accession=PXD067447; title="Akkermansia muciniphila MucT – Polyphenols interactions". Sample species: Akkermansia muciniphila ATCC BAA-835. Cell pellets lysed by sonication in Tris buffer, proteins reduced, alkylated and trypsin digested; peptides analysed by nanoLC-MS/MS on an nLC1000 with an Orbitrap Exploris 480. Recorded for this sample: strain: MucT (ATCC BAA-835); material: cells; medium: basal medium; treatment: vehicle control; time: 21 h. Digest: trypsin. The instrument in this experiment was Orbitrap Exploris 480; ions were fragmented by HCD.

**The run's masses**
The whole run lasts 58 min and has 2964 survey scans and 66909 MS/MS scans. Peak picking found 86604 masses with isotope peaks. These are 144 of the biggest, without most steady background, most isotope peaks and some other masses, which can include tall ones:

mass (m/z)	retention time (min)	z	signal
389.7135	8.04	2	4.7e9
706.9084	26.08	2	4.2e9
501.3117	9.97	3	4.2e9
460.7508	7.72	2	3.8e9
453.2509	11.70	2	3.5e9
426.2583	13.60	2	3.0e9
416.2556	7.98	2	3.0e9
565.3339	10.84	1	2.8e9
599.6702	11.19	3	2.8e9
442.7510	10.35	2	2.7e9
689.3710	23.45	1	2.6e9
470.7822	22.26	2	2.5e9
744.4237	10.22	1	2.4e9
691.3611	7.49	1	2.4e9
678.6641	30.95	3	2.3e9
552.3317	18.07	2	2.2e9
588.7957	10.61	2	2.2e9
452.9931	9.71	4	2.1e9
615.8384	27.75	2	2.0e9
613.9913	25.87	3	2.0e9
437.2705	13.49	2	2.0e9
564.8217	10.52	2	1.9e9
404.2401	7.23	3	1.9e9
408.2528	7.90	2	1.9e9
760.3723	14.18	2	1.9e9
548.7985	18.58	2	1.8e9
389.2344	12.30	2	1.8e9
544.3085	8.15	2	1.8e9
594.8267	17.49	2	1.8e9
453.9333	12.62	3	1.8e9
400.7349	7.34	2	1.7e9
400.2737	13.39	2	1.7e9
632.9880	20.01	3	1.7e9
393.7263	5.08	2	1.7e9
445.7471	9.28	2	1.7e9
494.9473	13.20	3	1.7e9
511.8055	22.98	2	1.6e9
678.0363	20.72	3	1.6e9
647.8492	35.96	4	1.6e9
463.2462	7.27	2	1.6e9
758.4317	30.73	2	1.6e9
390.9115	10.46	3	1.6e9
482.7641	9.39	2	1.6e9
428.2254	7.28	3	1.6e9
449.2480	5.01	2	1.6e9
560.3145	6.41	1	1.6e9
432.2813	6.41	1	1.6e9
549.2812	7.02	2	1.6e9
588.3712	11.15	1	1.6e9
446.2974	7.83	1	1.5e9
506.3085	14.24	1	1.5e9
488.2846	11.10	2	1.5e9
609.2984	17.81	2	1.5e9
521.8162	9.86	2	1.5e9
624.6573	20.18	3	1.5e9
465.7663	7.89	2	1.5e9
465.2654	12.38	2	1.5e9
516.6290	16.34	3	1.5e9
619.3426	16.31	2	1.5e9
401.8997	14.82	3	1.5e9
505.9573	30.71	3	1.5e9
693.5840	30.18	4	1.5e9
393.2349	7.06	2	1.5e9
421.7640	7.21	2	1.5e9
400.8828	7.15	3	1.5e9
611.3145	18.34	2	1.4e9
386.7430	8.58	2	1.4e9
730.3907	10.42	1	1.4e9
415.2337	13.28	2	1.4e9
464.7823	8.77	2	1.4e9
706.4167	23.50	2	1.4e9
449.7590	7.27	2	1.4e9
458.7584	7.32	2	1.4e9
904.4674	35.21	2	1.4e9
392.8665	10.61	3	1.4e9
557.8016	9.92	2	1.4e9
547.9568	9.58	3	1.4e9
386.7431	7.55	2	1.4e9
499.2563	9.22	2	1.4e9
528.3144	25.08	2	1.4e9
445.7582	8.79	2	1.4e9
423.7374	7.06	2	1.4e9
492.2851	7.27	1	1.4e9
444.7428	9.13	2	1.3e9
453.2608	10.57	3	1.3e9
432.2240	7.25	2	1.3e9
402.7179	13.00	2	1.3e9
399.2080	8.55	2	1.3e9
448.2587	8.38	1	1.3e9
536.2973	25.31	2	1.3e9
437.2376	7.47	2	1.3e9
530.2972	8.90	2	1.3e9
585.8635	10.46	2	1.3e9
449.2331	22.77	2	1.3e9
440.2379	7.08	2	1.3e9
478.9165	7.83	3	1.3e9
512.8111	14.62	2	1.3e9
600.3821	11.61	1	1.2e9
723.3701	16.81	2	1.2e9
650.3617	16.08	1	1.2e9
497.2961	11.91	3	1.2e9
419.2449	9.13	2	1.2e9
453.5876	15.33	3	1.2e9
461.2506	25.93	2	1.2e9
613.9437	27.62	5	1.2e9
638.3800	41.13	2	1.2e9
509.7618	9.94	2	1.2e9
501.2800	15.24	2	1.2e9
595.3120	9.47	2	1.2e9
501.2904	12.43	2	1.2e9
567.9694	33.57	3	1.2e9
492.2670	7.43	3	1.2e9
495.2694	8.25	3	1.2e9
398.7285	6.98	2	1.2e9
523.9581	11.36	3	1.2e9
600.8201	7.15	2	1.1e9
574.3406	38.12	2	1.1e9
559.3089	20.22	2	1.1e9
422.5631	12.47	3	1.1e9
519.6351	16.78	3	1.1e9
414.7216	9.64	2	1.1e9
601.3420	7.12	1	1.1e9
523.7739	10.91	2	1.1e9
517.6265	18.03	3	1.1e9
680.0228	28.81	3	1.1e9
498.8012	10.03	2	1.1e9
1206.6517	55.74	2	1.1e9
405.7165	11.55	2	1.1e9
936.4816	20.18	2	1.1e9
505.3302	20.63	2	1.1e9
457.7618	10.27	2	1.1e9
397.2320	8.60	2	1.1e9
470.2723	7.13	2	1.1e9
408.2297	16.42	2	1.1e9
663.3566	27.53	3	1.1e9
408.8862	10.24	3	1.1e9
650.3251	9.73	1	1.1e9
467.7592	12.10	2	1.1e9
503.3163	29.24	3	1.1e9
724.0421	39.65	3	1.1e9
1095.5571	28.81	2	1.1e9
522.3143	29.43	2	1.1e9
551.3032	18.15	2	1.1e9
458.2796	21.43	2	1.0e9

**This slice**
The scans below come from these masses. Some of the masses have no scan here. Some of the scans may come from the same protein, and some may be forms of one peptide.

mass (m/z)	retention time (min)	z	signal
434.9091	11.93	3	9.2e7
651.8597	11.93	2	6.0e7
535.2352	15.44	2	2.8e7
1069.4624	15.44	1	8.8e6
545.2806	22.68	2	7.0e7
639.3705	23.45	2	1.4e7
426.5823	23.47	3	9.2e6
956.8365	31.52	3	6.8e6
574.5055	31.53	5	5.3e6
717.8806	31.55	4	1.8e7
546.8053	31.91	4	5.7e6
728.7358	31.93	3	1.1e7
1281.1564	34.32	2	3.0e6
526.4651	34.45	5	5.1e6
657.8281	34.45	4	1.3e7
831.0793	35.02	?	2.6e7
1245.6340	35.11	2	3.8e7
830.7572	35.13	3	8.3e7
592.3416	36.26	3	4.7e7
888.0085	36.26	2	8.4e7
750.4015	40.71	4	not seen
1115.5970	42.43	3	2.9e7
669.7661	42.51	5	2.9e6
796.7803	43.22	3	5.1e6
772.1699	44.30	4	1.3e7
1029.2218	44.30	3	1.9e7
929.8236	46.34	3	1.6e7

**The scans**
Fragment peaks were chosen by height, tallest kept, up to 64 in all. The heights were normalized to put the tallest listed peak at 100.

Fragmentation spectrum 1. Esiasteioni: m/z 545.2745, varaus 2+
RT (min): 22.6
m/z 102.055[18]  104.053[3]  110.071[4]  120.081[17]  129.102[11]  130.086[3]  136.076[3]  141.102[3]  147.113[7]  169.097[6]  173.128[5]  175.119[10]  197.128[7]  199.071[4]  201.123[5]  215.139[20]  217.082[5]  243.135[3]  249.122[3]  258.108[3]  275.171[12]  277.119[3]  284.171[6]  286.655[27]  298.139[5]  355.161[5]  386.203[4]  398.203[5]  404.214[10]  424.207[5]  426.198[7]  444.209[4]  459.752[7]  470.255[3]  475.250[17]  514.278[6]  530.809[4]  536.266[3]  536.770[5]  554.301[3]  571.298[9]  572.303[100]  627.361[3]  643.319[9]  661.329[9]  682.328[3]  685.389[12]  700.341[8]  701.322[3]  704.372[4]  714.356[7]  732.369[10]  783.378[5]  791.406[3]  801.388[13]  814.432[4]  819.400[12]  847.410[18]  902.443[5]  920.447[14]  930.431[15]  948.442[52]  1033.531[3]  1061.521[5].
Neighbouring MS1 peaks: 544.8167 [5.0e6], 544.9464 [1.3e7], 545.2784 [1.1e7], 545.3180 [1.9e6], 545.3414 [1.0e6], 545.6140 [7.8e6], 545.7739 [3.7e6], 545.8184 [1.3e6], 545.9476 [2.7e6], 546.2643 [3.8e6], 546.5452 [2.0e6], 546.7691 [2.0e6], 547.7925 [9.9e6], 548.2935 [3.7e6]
Call: EIFETWHK, very strong
Annotated peaks: y1 at 147.113, y2 at 284.171, y3 at 470.255, y4 at 571.298, y5 at 700.341, y6 at 847.410, y6²⁺ at 424.207, b2 at 243.135, y1-H2O at 129.102, y1-NH3 at 130.086, y5-H2O at 682.328, a1 at 102.055, a2 at 215.139, p-H2O²⁺ at 536.266, H immonium at 110.071, F immonium at 120.081
Likely also present: EFRVEASELPAEGAK/3 at m/z 544.95, with y3 at 275.171, b2 at 277.119, y4 at 404.214, y5 at 475.250, y6 at 572.303, b5 at 661.329, y7 at 685.389, b6 at 732.369, y8 at 814.432, b7 at 819.400, b8 at 948.442, b9 at 1061.521

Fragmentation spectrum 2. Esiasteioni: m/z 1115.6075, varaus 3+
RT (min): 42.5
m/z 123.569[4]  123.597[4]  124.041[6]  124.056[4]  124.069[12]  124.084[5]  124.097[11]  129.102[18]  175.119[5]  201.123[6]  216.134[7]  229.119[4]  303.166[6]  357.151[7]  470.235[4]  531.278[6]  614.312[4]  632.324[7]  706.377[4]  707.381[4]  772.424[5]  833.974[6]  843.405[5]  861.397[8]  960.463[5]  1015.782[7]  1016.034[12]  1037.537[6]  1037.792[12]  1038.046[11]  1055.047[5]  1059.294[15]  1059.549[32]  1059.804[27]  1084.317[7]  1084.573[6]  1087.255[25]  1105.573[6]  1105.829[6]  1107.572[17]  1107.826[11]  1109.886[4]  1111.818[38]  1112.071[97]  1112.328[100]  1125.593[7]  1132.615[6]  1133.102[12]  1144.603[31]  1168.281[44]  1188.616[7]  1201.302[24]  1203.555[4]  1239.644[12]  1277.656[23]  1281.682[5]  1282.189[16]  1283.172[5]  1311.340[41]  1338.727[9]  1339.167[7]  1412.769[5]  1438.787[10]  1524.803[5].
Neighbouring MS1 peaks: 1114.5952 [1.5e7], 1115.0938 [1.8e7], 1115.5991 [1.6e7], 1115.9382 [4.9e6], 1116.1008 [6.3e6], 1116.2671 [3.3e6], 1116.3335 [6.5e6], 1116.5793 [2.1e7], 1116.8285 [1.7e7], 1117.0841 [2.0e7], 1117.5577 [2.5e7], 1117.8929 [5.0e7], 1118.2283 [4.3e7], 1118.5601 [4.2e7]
Call: NGANISLLGIQPDGSSIEWNKFIWKGLKMK, weak
Annotated peaks: y19²⁺ at 1132.615, y22²⁺ at 1281.682, b4 at 357.151, b5 at 470.235, y1-H2O at 129.102, y22²⁺ iso1 at 1282.189

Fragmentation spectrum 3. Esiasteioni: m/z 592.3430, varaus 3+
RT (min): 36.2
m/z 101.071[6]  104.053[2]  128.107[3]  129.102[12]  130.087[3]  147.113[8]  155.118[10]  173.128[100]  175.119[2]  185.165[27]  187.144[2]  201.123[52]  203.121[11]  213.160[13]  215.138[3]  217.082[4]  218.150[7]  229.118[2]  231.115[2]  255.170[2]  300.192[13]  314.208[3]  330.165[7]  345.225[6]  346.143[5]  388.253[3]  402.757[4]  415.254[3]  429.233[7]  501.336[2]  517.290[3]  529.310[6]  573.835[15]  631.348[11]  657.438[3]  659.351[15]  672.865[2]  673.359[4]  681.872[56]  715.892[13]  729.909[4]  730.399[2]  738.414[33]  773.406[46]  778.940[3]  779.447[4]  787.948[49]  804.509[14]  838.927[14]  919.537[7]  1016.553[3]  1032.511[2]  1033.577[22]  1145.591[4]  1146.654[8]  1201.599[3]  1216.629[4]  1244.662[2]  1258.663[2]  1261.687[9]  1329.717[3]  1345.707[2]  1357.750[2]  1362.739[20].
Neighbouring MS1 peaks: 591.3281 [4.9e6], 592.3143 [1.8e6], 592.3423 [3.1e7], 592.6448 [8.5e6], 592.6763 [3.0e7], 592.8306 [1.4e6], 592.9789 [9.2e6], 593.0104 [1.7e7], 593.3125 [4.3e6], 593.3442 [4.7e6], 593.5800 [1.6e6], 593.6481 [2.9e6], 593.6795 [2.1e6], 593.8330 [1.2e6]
Call: TVVITDINDFRLGLAK, very strong
Annotated peaks: y1 at 147.113, y2 at 218.150, y4 at 388.253, y5 at 501.336, y6 at 657.438, y7 at 804.509, y7²⁺ at 402.757, y8 at 919.537, y9 at 1033.577, y9²⁺ at 517.290, y10 at 1146.654, y10²⁺ at 573.835, y11 at 1261.687, y11²⁺ at 631.348, y12 at 1362.739, y12²⁺ at 681.872, y13²⁺ at 738.414, y14²⁺ at 787.948, b2 at 201.123, b3 at 300.192, y1-H2O at 129.102, y1-NH3 at 130.087, y3-NH3 at 314.208, y9-NH3 at 1016.553, y11-NH3 at 1244.662, y12-NH3 at 1345.707, y12-H2O²⁺ at 672.865, y12-NH3²⁺ at 673.359, y14-H2O²⁺ at 778.940, a2 at 173.128, int(VI-CO) at 185.165, int(IT-CO) at 187.144, int(VI) at 213.160, int(IT) at 215.138, int(TD) at 217.082, int(DI) at 229.118, int(ITD) at 330.165, int(VITD) at 429.233, y14-H2O²⁺ iso1 at 779.447

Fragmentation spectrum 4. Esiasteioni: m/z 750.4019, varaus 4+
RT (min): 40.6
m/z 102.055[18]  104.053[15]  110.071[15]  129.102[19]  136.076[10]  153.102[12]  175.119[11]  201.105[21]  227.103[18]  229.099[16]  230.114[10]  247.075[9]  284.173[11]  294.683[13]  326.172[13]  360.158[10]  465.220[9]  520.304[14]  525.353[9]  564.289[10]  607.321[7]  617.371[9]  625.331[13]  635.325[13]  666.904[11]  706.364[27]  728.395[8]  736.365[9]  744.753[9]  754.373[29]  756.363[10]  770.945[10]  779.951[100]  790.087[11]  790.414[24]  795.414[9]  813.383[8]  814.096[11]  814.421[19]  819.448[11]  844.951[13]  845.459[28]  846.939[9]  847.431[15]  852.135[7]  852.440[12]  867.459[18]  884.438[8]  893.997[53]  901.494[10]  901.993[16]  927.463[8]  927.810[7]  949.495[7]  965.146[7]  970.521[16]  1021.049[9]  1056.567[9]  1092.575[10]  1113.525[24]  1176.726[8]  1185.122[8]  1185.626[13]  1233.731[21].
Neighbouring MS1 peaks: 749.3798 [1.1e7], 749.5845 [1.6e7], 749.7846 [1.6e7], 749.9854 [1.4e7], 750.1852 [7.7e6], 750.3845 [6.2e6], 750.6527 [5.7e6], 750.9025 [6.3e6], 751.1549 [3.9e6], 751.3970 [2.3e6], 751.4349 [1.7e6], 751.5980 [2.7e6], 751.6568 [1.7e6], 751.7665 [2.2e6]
Call: TQAGPGLELMDVPMPEVGPNDVLIKIHK, strong
Annotated peaks: y2 at 284.173, y4 at 525.353, y11 at 1233.731, y11²⁺ at 617.371, y12²⁺ at 666.904, y14²⁺ at 779.951, y14³⁺ at 520.304, y16²⁺ at 893.997, b2 at 230.114, b7 at 625.331, b8 at 754.373, b9 at 867.459, b11 at 1113.525, y1-H2O at 129.102, y14-H2O²⁺ at 770.945, b7-H2O at 607.321, b8-H2O at 736.365, int(PM-CO) at 201.105, int(PE) at 227.103, int(PM) at 229.099, int(MD) at 247.075, int(PEV) at 326.172, int(LMD) at 360.158, E immonium at 102.055, M immonium at 104.053, H immonium at 110.071
Likely also present: AGQHAVAALEENNAGEAATHLVQATQALAAMDGISRR/5 at m/z 749.38, with y1 at 175.119, b5 at 465.220, b6 at 564.289, b7 at 635.325, b8 at 706.364, b9 at 819.448

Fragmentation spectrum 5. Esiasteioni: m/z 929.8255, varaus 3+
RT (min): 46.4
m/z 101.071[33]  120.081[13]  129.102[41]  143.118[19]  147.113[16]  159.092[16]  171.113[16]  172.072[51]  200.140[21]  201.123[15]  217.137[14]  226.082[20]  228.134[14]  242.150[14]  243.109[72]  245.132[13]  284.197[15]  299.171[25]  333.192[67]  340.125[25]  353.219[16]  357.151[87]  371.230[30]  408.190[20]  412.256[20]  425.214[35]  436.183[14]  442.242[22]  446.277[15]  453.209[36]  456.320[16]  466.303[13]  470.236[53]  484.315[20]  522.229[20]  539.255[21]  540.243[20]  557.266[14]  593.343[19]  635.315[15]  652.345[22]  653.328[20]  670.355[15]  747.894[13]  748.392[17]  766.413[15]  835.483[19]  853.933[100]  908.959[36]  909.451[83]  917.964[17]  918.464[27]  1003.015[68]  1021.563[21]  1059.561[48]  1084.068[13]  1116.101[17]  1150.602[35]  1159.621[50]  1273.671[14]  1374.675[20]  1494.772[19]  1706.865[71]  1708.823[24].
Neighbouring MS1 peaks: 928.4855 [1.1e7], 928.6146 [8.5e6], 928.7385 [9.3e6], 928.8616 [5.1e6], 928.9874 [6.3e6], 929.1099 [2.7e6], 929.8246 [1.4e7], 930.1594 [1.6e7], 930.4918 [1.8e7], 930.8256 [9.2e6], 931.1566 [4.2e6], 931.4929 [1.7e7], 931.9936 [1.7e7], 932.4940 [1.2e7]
Call: NGANISLLGIQPDGSSIEWNKFIWK, very strong
Annotated peaks: y1 at 147.113, y2 at 333.192, y3 at 446.277, y4 at 593.343, y6 at 835.483, y7 at 1021.563, y8 at 1150.602, y12 at 1494.772, y12²⁺ at 747.894, y14 at 1706.865, y14²⁺ at 853.933, y15²⁺ at 917.964, y17²⁺ at 1003.015, y18²⁺ at 1059.561, y19²⁺ at 1116.101, y20²⁺ at 1159.621, b2 at 172.072, b3 at 243.109, b4 at 357.151, b5 at 470.236, b6 at 557.266, b7 at 670.355, y1-H2O at 129.102, y15-H2O²⁺ at 908.959, y15-NH3²⁺ at 909.451, b3-NH3 at 226.082, b4-NH3 at 340.125, b5-NH3 at 453.209, b6-H2O at 539.255, b6-NH3 at 540.243, b7-H2O at 652.345, b7-NH3 at 653.328, b8-NH3 at 766.413, a5 at 442.242, int(LG-CO) at 143.118, int(LG) at 171.113, int(NI-CO) at 200.140, int(IS) at 201.123, int(NI) at 228.134, int(IQ) at 242.150, int(LLG) at 284.197, int(ANI) at 299.171, int(SLLG) at 371.230, int(LGIQ) at 412.256, Q immonium at 101.071, F immonium at 120.081, W immonium at 159.092, y12²⁺ iso1 at 748.392, y15²⁺ iso1 at 918.464

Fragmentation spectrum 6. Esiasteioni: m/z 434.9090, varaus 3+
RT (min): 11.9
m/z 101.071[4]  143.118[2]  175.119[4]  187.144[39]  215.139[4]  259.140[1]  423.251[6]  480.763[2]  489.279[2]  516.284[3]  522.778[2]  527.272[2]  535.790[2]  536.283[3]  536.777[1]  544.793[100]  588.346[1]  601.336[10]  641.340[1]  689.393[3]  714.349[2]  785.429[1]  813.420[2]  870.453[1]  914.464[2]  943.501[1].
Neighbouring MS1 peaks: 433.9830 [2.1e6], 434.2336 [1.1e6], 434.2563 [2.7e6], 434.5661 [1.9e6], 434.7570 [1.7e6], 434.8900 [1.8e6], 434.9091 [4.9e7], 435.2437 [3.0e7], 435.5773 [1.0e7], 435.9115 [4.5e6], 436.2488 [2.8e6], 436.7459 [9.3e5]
Call: TLGADRTVNVTR, very strong
Annotated peaks: y1 at 175.119, y4 at 489.279, y5 at 588.346, y6 at 689.393, y7²⁺ at 423.251, y8²⁺ at 480.763, y9²⁺ at 516.284, y10²⁺ at 544.793, y11²⁺ at 601.336, b2 at 215.139, y2-NH3 at 259.140, y8-NH3 at 943.501, y10-H2O²⁺ at 535.790, y10-NH3²⁺ at 536.283, a2 at 187.144

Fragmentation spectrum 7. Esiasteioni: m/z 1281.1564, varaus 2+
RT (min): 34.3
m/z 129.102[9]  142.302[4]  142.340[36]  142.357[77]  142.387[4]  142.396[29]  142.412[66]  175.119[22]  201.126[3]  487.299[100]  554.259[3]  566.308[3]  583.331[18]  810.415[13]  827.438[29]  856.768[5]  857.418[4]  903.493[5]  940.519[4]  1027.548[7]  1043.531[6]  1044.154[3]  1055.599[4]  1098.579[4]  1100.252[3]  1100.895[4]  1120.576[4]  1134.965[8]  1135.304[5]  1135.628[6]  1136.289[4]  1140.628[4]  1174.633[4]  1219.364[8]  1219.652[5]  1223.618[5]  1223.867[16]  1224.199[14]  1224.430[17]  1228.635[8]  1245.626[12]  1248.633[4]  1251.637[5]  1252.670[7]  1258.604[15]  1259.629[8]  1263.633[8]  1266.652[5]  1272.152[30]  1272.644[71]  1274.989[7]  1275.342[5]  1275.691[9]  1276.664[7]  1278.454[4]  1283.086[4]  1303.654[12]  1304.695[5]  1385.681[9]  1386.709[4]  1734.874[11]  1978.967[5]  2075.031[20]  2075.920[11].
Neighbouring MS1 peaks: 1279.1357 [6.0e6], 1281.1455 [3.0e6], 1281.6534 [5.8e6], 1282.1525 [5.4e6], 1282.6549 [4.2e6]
Call: GVGVNRPGC[Propionamide]FAEYLSIPQDNVVR, very weak
Annotated peaks: y1 at 175.119, y4 at 487.299, y7 at 827.438, y8 at 940.519, y9 at 1027.548, y10 at 1140.628, y17 at 1978.967, b6 at 583.331, b12 at 1258.604, b16 at 1734.874, y7-NH3 at 810.415, b6-NH3 at 566.308, a2 at 129.102, p-H2O²⁺ at 1272.152, p-NH3²⁺ at 1272.644, int(LS) at 201.126, int(PQDNV) at 554.259

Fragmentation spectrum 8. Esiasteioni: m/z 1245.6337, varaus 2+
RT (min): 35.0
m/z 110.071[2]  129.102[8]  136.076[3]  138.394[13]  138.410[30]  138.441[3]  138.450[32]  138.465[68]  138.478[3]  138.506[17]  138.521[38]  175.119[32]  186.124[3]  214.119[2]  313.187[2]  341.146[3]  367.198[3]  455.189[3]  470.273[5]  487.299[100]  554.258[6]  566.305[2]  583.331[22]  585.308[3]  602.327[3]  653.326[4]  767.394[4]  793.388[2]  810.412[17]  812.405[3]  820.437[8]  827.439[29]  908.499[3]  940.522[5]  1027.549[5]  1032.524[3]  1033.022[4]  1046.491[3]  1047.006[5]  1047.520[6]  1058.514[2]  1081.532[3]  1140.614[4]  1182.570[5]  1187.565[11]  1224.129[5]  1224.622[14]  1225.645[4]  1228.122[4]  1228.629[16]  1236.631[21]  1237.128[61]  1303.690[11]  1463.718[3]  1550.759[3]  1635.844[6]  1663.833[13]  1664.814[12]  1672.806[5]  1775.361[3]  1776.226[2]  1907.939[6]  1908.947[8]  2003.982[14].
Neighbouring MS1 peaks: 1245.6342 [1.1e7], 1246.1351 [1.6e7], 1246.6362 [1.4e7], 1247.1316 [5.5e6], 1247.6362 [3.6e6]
Call: GVGVNRPGCFAEYLSIPQDNVVR, very strong
Annotated peaks: y1 at 175.119, y4 at 487.299, y5 at 602.327, y7 at 827.439, y8 at 940.522, y9 at 1027.549, y11 at 1303.690, y17 at 1907.939, y18²⁺ at 1032.524, b3 at 214.119, b4 at 313.187, b6 at 583.331, b11 at 1058.514, b12 at 1187.565, b14 at 1463.718, b15 at 1550.759, b16 at 1663.833, b19 at 2003.982, y4-NH3 at 470.273, y7-NH3 at 810.412, b6-NH3 at 566.305, a2 at 129.102, a3 at 186.124, a16 at 1635.844, p-H2O²⁺ at 1236.631, p-NH3²⁺ at 1237.128, int(PQD) at 341.146, int(PQDN) at 455.189, int(PQDNV) at 554.258, int(PQDNVV) at 653.326, Y immonium at 136.076, y18²⁺ iso1 at 1033.022, y17 iso1 at 1908.947

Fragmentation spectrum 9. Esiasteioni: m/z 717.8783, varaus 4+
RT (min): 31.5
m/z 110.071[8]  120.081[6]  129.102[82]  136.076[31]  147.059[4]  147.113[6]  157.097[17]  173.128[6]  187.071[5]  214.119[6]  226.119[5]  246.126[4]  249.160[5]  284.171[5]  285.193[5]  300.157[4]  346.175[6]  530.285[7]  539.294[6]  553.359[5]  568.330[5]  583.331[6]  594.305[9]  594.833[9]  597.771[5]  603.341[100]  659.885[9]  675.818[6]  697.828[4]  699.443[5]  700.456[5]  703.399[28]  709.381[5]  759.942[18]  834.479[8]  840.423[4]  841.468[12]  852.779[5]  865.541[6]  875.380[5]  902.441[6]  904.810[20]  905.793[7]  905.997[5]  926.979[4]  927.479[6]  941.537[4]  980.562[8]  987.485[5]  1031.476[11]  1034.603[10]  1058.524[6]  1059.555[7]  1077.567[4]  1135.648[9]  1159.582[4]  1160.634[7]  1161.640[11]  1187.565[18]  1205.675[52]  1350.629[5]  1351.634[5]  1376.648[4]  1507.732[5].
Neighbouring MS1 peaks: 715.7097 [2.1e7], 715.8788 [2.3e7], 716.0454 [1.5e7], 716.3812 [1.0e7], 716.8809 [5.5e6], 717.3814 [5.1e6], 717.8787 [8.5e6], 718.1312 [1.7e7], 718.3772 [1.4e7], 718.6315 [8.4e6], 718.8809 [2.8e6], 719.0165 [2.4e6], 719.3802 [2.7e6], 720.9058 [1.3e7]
Relative to scan 8, this peptide measures about 378.23 Da heavier. The peaks in common include that scan's b3, b6, b11 and b12. Shifted by that mass: scan 8's y1 to 553.359 (y4 here), y4 to 865.541 (y7 here), y5 to 980.562 (y8 here), y7 to 1205.675 (y10 here).
Call: GVGVNRPGCFAEYLSIPQDNVVRIHK, very strong
Annotated peaks: y1 at 147.113, y2 at 284.171, y4 at 553.359, y7 at 865.541, y8 at 980.562, y10 at 1205.675, y10²⁺ at 603.341, y11²⁺ at 659.885, y12²⁺ at 703.399, y13²⁺ at 759.942, y14²⁺ at 841.468, y15²⁺ at 905.997, y22³⁺ at 852.779, y24³⁺ at 904.810, b2 at 157.097, b3 at 214.119, b6 at 583.331, b9 at 840.423, b10 at 987.485, b11 at 1058.524, b12 at 1187.565, b13 at 1350.629, b13²⁺ at 675.818, y10-NH3²⁺ at 594.833, a2 at 129.102, int(PQ) at 226.119, H immonium at 110.071, F immonium at 120.081, Y immonium at 136.076, b13 iso1 at 1351.634
Likely also present: DALTSIFNGQIKK/2 at m/z 717.90, with b2 at 187.071, b3 at 300.157, y7 at 834.479, y9 at 1034.603, y10 at 1135.648

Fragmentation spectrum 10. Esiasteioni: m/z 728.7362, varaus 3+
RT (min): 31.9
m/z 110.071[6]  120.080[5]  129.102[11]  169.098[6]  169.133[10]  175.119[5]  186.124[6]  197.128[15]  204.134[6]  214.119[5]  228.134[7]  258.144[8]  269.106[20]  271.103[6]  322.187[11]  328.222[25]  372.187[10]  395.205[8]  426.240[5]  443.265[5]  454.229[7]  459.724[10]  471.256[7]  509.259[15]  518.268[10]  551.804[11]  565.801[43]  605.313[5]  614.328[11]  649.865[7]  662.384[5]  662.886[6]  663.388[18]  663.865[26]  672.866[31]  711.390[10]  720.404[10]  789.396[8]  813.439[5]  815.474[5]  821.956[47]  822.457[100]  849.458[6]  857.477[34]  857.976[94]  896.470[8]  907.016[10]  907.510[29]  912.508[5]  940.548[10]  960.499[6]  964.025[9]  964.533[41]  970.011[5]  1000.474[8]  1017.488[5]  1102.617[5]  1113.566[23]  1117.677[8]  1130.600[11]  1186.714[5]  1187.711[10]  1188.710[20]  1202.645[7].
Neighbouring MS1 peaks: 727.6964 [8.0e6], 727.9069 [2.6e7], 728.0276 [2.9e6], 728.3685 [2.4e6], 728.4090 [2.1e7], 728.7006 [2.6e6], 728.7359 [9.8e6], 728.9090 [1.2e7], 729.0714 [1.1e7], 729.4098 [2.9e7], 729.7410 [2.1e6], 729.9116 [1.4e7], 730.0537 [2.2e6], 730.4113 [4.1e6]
Call: SGLNVAPIITHRLPYTEFR, strong
Annotated peaks: y1 at 175.119, y2 at 322.187, y13²⁺ at 821.956, y14²⁺ at 857.477, y15²⁺ at 907.016, y16²⁺ at 964.025, b3 at 258.144, b4 at 372.187, b5 at 471.256, y13-NH3²⁺ at 813.439, b5-NH3 at 454.229, H immonium at 110.071, F immonium at 120.080

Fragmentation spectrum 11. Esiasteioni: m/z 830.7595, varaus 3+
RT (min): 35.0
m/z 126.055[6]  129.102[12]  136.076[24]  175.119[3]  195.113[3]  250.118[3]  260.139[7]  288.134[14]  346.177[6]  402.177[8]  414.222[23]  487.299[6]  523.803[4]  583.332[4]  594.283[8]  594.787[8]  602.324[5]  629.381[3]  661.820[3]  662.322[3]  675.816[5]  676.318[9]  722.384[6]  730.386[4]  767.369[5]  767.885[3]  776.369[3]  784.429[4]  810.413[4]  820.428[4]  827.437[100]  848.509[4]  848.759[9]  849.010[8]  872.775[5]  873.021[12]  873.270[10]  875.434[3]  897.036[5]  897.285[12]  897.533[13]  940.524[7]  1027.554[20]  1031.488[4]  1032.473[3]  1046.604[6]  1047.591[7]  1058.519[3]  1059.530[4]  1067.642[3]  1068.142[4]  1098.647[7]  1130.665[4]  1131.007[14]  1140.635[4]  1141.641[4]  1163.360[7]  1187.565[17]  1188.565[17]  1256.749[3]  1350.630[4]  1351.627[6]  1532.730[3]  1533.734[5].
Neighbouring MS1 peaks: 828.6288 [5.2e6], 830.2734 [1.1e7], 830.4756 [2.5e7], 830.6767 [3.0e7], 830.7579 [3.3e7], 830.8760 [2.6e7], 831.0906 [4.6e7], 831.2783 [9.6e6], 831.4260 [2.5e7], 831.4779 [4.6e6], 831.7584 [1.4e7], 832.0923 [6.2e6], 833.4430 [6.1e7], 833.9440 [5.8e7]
The same neutral mass as scan 8, at another charge and at about the same time. The peaks in common include that scan's b11, b12, y1, y4, y5, y7, y8 and y9.
Call: GVGVNRPGCFAEYLSIPQDNVVR, very strong
Annotated peaks: y1 at 175.119, y4 at 487.299, y5 at 602.324, y6 at 730.386, y7 at 827.437, y7²⁺ at 414.222, y8 at 940.524, y9 at 1027.554, y10 at 1140.635, b6 at 583.332, b11 at 1058.519, b12 at 1187.565, b12²⁺ at 594.283, b13 at 1350.630, b13²⁺ at 675.816, y7-NH3 at 810.413, b15-H2O at 1532.730, a2 at 129.102, Y immonium at 136.076, b12²⁺ iso1 at 594.787, b11 iso1 at 1059.530, y10 iso1 at 1141.641, b12 iso1 at 1188.565, b13 iso1 at 1351.627, b15-H2O iso1 at 1533.734

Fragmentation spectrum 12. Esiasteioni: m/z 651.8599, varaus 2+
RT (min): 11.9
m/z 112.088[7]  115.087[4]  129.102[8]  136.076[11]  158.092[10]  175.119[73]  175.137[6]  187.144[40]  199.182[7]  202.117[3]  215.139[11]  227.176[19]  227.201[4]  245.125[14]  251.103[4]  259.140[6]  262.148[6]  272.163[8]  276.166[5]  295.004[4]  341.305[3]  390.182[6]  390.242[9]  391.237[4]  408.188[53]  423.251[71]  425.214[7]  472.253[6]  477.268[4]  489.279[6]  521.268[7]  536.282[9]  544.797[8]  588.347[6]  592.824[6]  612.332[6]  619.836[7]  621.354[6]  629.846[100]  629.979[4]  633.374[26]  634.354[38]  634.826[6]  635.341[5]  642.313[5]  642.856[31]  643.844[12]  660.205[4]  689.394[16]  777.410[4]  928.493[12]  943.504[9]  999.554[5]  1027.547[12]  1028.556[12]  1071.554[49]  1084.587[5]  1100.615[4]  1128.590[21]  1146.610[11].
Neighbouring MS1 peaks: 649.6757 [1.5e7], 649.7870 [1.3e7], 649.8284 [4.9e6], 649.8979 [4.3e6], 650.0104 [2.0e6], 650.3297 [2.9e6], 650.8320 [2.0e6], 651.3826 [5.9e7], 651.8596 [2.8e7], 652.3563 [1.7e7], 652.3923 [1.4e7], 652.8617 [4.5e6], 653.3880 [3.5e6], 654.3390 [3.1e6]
Same neutral mass as scan 6, in a different charge state and at about the same time. The peaks in common include that scan's b2, y1, y4, y5, y6, y7²⁺ and y10²⁺.
Call: TLGADRTVNVTR, very strong
Annotated peaks: y1 at 175.119, y2 at 276.166, y4 at 489.279, y5 at 588.347, y6 at 689.394, y7²⁺ at 423.251, y10²⁺ at 544.797, b2 at 215.139, b3 at 272.163, b9 at 928.493, b10 at 1027.547, b11 at 1128.590, y1-NH3 at 158.092, y2-NH3 at 259.140, y4-NH3 at 472.253, y8-NH3 at 943.504, y10-NH3 at 1071.554, y10-NH3²⁺ at 536.282, y11-NH3²⁺ at 592.824, a2 at 187.144, a10 at 999.554, p-H2O²⁺ at 642.856, R-NH3 immonium at 112.088, b10 iso1 at 1028.556

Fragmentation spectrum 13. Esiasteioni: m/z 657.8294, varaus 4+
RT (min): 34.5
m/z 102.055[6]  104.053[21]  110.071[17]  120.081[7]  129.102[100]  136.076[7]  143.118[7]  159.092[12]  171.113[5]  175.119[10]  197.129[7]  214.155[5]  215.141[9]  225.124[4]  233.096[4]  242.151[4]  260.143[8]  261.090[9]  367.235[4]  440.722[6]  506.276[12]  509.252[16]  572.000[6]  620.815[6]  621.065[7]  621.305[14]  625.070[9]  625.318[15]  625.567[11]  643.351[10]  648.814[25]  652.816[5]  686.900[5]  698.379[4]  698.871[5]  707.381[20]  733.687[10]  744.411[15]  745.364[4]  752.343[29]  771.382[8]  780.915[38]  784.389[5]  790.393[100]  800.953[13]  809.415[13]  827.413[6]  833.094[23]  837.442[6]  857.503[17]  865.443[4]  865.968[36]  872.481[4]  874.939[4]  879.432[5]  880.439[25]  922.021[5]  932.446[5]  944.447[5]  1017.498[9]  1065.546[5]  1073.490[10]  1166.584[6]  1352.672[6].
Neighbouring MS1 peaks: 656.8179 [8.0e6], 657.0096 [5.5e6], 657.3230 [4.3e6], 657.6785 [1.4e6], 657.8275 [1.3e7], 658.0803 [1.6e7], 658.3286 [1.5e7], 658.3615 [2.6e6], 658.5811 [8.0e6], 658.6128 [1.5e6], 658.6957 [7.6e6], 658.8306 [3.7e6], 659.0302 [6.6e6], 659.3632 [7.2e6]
Call: MKGIYGREIFETWHKMDSMIR, very strong
Annotated peaks: y1 at 175.119, y4 at 506.276, y5 at 621.305, y6 at 752.343, y7 at 880.439, y7²⁺ at 440.722, y8 at 1017.498, y8²⁺ at 509.252, y10²⁺ at 652.816, y17³⁺ at 733.687, y18³⁺ at 771.382, y19³⁺ at 790.393, y20³⁺ at 833.094, y20⁴⁺ at 625.070, b2 at 260.143, b14²⁺ at 874.939, int(GI-CO) at 143.118, int(GI) at 171.113, E immonium at 102.055, M immonium at 104.053, H immonium at 110.071, F immonium at 120.081, Y immonium at 136.076, W immonium at 159.092, y20⁴⁺ iso1 at 625.318, y20⁴⁺ iso2 at 625.567

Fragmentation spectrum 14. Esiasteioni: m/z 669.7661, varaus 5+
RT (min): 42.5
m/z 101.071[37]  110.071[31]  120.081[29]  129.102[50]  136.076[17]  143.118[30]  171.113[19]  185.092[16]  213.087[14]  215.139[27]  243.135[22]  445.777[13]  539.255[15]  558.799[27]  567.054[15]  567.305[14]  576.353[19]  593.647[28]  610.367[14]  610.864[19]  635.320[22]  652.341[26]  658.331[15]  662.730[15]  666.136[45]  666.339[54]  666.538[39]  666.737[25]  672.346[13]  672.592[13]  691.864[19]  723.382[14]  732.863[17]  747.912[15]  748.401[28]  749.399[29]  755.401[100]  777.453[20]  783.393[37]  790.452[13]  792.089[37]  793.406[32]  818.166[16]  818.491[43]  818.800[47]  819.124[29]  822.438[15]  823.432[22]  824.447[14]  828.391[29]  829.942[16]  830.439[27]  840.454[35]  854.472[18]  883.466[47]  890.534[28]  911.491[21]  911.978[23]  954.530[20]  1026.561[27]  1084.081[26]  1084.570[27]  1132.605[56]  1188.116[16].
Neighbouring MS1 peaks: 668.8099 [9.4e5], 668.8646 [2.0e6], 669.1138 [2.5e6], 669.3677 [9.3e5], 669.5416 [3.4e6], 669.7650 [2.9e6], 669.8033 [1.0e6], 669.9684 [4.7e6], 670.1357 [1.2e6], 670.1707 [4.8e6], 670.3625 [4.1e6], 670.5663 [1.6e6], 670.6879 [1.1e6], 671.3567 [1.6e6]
Compared with scan 5, this peptide measures about 557.34 Da heavier. Moved by the same mass, divided by the ion's charge: scan 5's y2 to 890.534 (y7 here), y12²⁺ to 1026.561 (y17²⁺ here), y14²⁺ to 1132.605 (y19²⁺ here).
Call: NGANISLLGIQPDGSSIEWNKFIWKGLKMK, strong
Annotated peaks: y5 at 576.353, y7 at 890.534, y13²⁺ at 854.472, y15²⁺ at 954.530, y17²⁺ at 1026.561, y18²⁺ at 1084.081, y19²⁺ at 1132.605, y19³⁺ at 755.401, b9 at 840.454, y1-H2O at 129.102, y20-NH3²⁺ at 1188.116, b6-H2O at 539.255, b7-H2O at 652.341, b9-H2O at 822.438, b9-NH3 at 823.432, Q immonium at 101.071, F immonium at 120.081

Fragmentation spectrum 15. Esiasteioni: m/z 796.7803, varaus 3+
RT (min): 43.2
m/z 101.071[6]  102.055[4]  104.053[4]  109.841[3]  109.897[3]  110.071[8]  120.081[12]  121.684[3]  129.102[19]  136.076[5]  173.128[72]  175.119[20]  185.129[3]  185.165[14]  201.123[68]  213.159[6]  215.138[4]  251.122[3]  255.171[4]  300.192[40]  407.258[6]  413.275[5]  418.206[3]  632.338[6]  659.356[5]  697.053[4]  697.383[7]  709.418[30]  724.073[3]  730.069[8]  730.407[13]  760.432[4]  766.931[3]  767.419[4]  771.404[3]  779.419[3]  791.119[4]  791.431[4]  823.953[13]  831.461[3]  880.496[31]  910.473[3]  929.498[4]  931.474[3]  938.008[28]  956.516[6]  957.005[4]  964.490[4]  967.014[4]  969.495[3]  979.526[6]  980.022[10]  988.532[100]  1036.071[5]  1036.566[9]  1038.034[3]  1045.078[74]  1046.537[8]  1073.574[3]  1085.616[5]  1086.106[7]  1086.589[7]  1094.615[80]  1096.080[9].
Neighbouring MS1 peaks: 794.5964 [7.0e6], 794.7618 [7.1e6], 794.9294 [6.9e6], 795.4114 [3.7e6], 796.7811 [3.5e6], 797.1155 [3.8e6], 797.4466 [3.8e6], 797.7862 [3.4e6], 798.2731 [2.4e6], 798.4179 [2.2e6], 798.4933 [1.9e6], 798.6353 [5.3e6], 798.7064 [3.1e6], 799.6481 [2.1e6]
Compared with scan 3, this peptide measures about 613.31 Da heavier. The peaks in common include scan 3's b2 and b3. Shifted by that mass, divided by the ion's charge: that scan's y1 to 760.432 (y7 here), y2 to 831.461 (y8 here), y7²⁺ to 709.418 (y13²⁺ here), y9²⁺ to 823.953 (y15²⁺ here), y10²⁺ to 880.496 (y16²⁺ here).
Call: TVVITDINDFRLGLAKTLGADR, very strong
Annotated peaks: y1 at 175.119, y4 at 418.206, y6 at 632.338, y7 at 760.432, y8 at 831.461, y13²⁺ at 709.418, y14²⁺ at 766.931, y15²⁺ at 823.953, y16²⁺ at 880.496, y17²⁺ at 938.008, y18²⁺ at 988.532, y19²⁺ at 1045.078, y19³⁺ at 697.053, y20²⁺ at 1094.615, b2 at 201.123, b3 at 300.192, b4 at 413.275, y17-NH3²⁺ at 929.498, y18-H2O²⁺ at 979.526, y18-NH3²⁺ at 980.022, y19-H2O²⁺ at 1036.071, y19-NH3²⁺ at 1036.566, a2 at 173.128, int(LA) at 185.129, int(VI-CO) at 185.165, int(VI) at 213.159, int(IT) at 215.138, F immonium at 120.081, y19³⁺ iso1 at 697.383

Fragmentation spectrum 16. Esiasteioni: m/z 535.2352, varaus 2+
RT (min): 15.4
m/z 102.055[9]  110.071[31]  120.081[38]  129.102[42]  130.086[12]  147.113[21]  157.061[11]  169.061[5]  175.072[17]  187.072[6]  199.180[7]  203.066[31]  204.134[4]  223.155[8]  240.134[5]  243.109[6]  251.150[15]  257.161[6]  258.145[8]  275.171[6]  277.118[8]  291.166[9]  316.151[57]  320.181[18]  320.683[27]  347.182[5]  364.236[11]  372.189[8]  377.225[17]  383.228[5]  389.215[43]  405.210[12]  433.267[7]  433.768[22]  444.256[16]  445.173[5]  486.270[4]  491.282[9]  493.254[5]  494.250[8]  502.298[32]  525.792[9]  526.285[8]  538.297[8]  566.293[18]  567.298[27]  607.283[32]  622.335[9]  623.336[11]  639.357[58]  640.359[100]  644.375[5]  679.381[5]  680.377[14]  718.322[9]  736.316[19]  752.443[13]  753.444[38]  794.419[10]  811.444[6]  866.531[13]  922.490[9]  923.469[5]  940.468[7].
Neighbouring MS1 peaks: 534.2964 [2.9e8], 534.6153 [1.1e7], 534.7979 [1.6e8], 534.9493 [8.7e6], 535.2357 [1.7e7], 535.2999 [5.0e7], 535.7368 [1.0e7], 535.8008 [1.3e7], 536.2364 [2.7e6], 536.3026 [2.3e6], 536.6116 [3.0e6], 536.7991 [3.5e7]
Call: EGFEAMNSGK, very strong
Annotated peaks: y1 at 147.113, y2 at 204.134, y3 at 291.166, y4 at 405.210, y6 at 607.283, b2 at 187.072, y1-H2O at 129.102, y1-NH3 at 130.086, y7-H2O at 718.322, b2-H2O at 169.061, b4-H2O at 445.173, a1 at 102.055, F immonium at 120.081
Likely also present: SDLIHINQK/2 at m/z 534.30, with b2 at 203.066, y2 at 275.171, b3 at 316.151, y3 at 389.215, y4 at 502.298, b5 at 566.293, y5 at 639.357, b6 at 679.381, y6 at 752.443

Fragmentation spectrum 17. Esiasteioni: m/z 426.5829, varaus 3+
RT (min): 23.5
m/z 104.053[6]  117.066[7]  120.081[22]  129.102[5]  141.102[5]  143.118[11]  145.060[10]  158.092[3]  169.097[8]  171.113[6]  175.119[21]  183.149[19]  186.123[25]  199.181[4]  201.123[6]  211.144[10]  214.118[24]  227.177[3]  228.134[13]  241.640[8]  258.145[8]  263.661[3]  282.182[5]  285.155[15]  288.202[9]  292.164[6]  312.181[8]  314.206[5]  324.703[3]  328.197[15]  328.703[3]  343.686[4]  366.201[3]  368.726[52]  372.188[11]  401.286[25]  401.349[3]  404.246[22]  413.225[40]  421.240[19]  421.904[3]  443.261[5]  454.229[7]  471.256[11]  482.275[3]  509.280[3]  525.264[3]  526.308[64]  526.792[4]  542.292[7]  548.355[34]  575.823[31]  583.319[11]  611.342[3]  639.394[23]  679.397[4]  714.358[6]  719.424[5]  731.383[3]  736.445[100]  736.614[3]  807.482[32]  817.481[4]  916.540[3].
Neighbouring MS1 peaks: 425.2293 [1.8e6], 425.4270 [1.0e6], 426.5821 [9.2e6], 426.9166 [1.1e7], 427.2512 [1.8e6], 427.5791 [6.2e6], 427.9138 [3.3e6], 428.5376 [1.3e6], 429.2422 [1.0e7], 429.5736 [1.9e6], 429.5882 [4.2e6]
Compared with scan 10, this peptide measures about 906.46 Da lighter. The peaks in common include scan 10's b3, b4, b5 and y1. Moved by the same mass, divided by the ion's charge: scan 10's y13²⁺ to 368.726 (y6²⁺ here), y14²⁺ to 404.246 (y7²⁺ here).
Call: SGLNVAPIITHR, very strong
Annotated peaks: y1 at 175.119, y2 at 312.181, y3 at 413.225, y4 at 526.308, y4²⁺ at 263.661, y5 at 639.394, y6 at 736.445, y6²⁺ at 368.726, y7 at 807.482, y7²⁺ at 404.246, b2 at 145.060, b3 at 258.145, b4 at 372.188, b5 at 471.256, b6 at 542.292, y1-NH3 at 158.092, y4-NH3 at 509.280, y6-NH3 at 719.424, b5-NH3 at 454.229, b6-NH3 at 525.264, a2 at 117.066, a5 at 443.261, int(AP-CO) at 141.102, int(GL-CO) at 143.118, int(AP) at 169.097, int(GL) at 171.113, int(PI-CO) at 183.149, int(NV-CO) at 186.123, int(II-CO) at 199.181, int(PI) at 211.144, int(NV) at 214.118, int(II) at 227.177, int(LN) at 228.134, int(API) at 282.182, int(GLN) at 285.155

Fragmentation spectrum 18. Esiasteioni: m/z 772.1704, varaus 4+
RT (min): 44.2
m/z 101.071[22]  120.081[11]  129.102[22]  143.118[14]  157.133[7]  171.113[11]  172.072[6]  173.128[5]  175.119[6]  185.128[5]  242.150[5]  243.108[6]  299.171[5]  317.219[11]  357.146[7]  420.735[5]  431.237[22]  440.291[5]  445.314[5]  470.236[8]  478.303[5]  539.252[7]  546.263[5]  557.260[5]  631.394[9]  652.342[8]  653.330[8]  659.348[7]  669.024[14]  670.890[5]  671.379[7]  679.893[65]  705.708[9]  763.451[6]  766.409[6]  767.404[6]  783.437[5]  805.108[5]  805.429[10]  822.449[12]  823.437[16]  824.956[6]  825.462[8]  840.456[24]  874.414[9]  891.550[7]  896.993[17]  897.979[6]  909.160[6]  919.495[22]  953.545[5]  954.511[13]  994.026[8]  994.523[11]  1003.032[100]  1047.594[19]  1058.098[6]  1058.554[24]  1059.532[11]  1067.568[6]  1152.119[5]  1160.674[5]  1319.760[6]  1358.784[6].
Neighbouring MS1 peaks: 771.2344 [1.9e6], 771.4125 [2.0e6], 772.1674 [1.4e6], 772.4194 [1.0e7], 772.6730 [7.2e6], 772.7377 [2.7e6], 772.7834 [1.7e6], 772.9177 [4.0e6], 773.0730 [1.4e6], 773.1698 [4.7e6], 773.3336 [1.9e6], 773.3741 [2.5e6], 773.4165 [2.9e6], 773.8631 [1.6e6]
Relative to scan 14, the neutral mass is about 259.14 Da lighter. The peaks in common include scan 14's b9. Shifted by that mass, divided by the ion's charge: scan 14's y5 to 317.219 (y3 here), y7 to 631.394 (y5 here), y15²⁺ to 824.956 (y13²⁺ here), y17²⁺ to 896.993 (y15²⁺ here), y18²⁺ to 954.511 (y16²⁺ here).
Call: NGANISLLGIQPDGSSIEWNKFIWKGLK, very strong
Annotated peaks: y3 at 317.219, y4 at 445.314, y5 at 631.394, y7 at 891.550, y10 at 1319.760, y13²⁺ at 824.956, y15²⁺ at 896.993, y16²⁺ at 954.511, y17²⁺ at 1003.032, y17³⁺ at 669.024, y20²⁺ at 1152.119, b2 at 172.072, b3 at 243.108, b4 at 357.146, b5 at 470.236, b6 at 557.260, b8 at 783.437, b9 at 840.456, b10 at 953.545, y1-H2O at 129.102, y17-H2O²⁺ at 994.026, y17-NH3²⁺ at 994.523, y18-NH3²⁺ at 1058.554, b6-H2O at 539.252, b7-H2O at 652.342, b7-NH3 at 653.330, b8-NH3 at 766.409, b9-H2O at 822.449, b9-NH3 at 823.437, int(LG-CO) at 143.118, int(LG) at 171.113, int(IQ) at 242.150, int(ANI) at 299.171, Q immonium at 101.071, F immonium at 120.081, y13²⁺ iso1 at 825.462

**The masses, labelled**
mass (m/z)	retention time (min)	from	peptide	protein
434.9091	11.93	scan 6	TLGADRTVNVTR	tdh
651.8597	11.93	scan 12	TLGADRTVNVTR	tdh
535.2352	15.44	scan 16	EGFEAMNSGK	tdh
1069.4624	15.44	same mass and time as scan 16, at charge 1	EGFEAMNSGK	tdh
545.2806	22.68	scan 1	EIFETWHK	tdh
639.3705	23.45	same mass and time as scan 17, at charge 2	SGLNVAPIITHR	tdh
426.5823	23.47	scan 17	SGLNVAPIITHR	tdh
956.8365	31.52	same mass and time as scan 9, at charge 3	GVGVNRPGCFAEYLSIPQDNVVRIHK	tdh
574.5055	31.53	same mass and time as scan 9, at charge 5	GVGVNRPGCFAEYLSIPQDNVVRIHK	tdh
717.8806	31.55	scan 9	GVGVNRPGCFAEYLSIPQDNVVRIHK	tdh
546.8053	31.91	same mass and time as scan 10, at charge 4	SGLNVAPIITHRLPYTEFR	tdh
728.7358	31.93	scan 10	SGLNVAPIITHRLPYTEFR	tdh
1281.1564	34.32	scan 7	GVGVNRPGC[Propionamide]FAEYLSIPQDNVVR (only a guess)	tdh, if the peptide is right
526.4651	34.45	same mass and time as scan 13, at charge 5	MKGIYGREIFETWHKMDSMIR	tdh
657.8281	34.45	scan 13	MKGIYGREIFETWHKMDSMIR	tdh
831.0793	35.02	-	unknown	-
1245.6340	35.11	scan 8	GVGVNRPGCFAEYLSIPQDNVVR	tdh
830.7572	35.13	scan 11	GVGVNRPGCFAEYLSIPQDNVVR	tdh
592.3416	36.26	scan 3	TVVITDINDFRLGLAK	tdh
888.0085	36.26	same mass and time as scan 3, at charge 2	TVVITDINDFRLGLAK	tdh
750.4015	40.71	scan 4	TQAGPGLELMDVPMPEVGPNDVLIKIHK	tdh
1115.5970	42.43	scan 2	NGANISLLGIQPDGSSIEWNKFIWKGLKMK (uncertain)	tdh, if the peptide is right
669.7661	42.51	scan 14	NGANISLLGIQPDGSSIEWNKFIWKGLKMK	tdh
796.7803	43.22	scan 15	TVVITDINDFRLGLAKTLGADR	tdh
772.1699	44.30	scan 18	NGANISLLGIQPDGSSIEWNKFIWKGLK	tdh
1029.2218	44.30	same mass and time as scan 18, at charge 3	NGANISLLGIQPDGSSIEWNKFIWKGLK	tdh
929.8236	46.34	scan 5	NGANISLLGIQPDGSSIEWNKFIWK	tdh

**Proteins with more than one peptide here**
- Scans 1, 3, 4, 5, 6, 8, 9, 10, 11, 12, 13, 14, 15, 16, 17 and 18: 14 peptides of L-threonine 3-dehydrogenase (tdh, B2UMC7). These scans cover residues 10-37, 115-140, 193-220 and 258-335 of its 345 residues. Scans 2 and 7 may belong here too.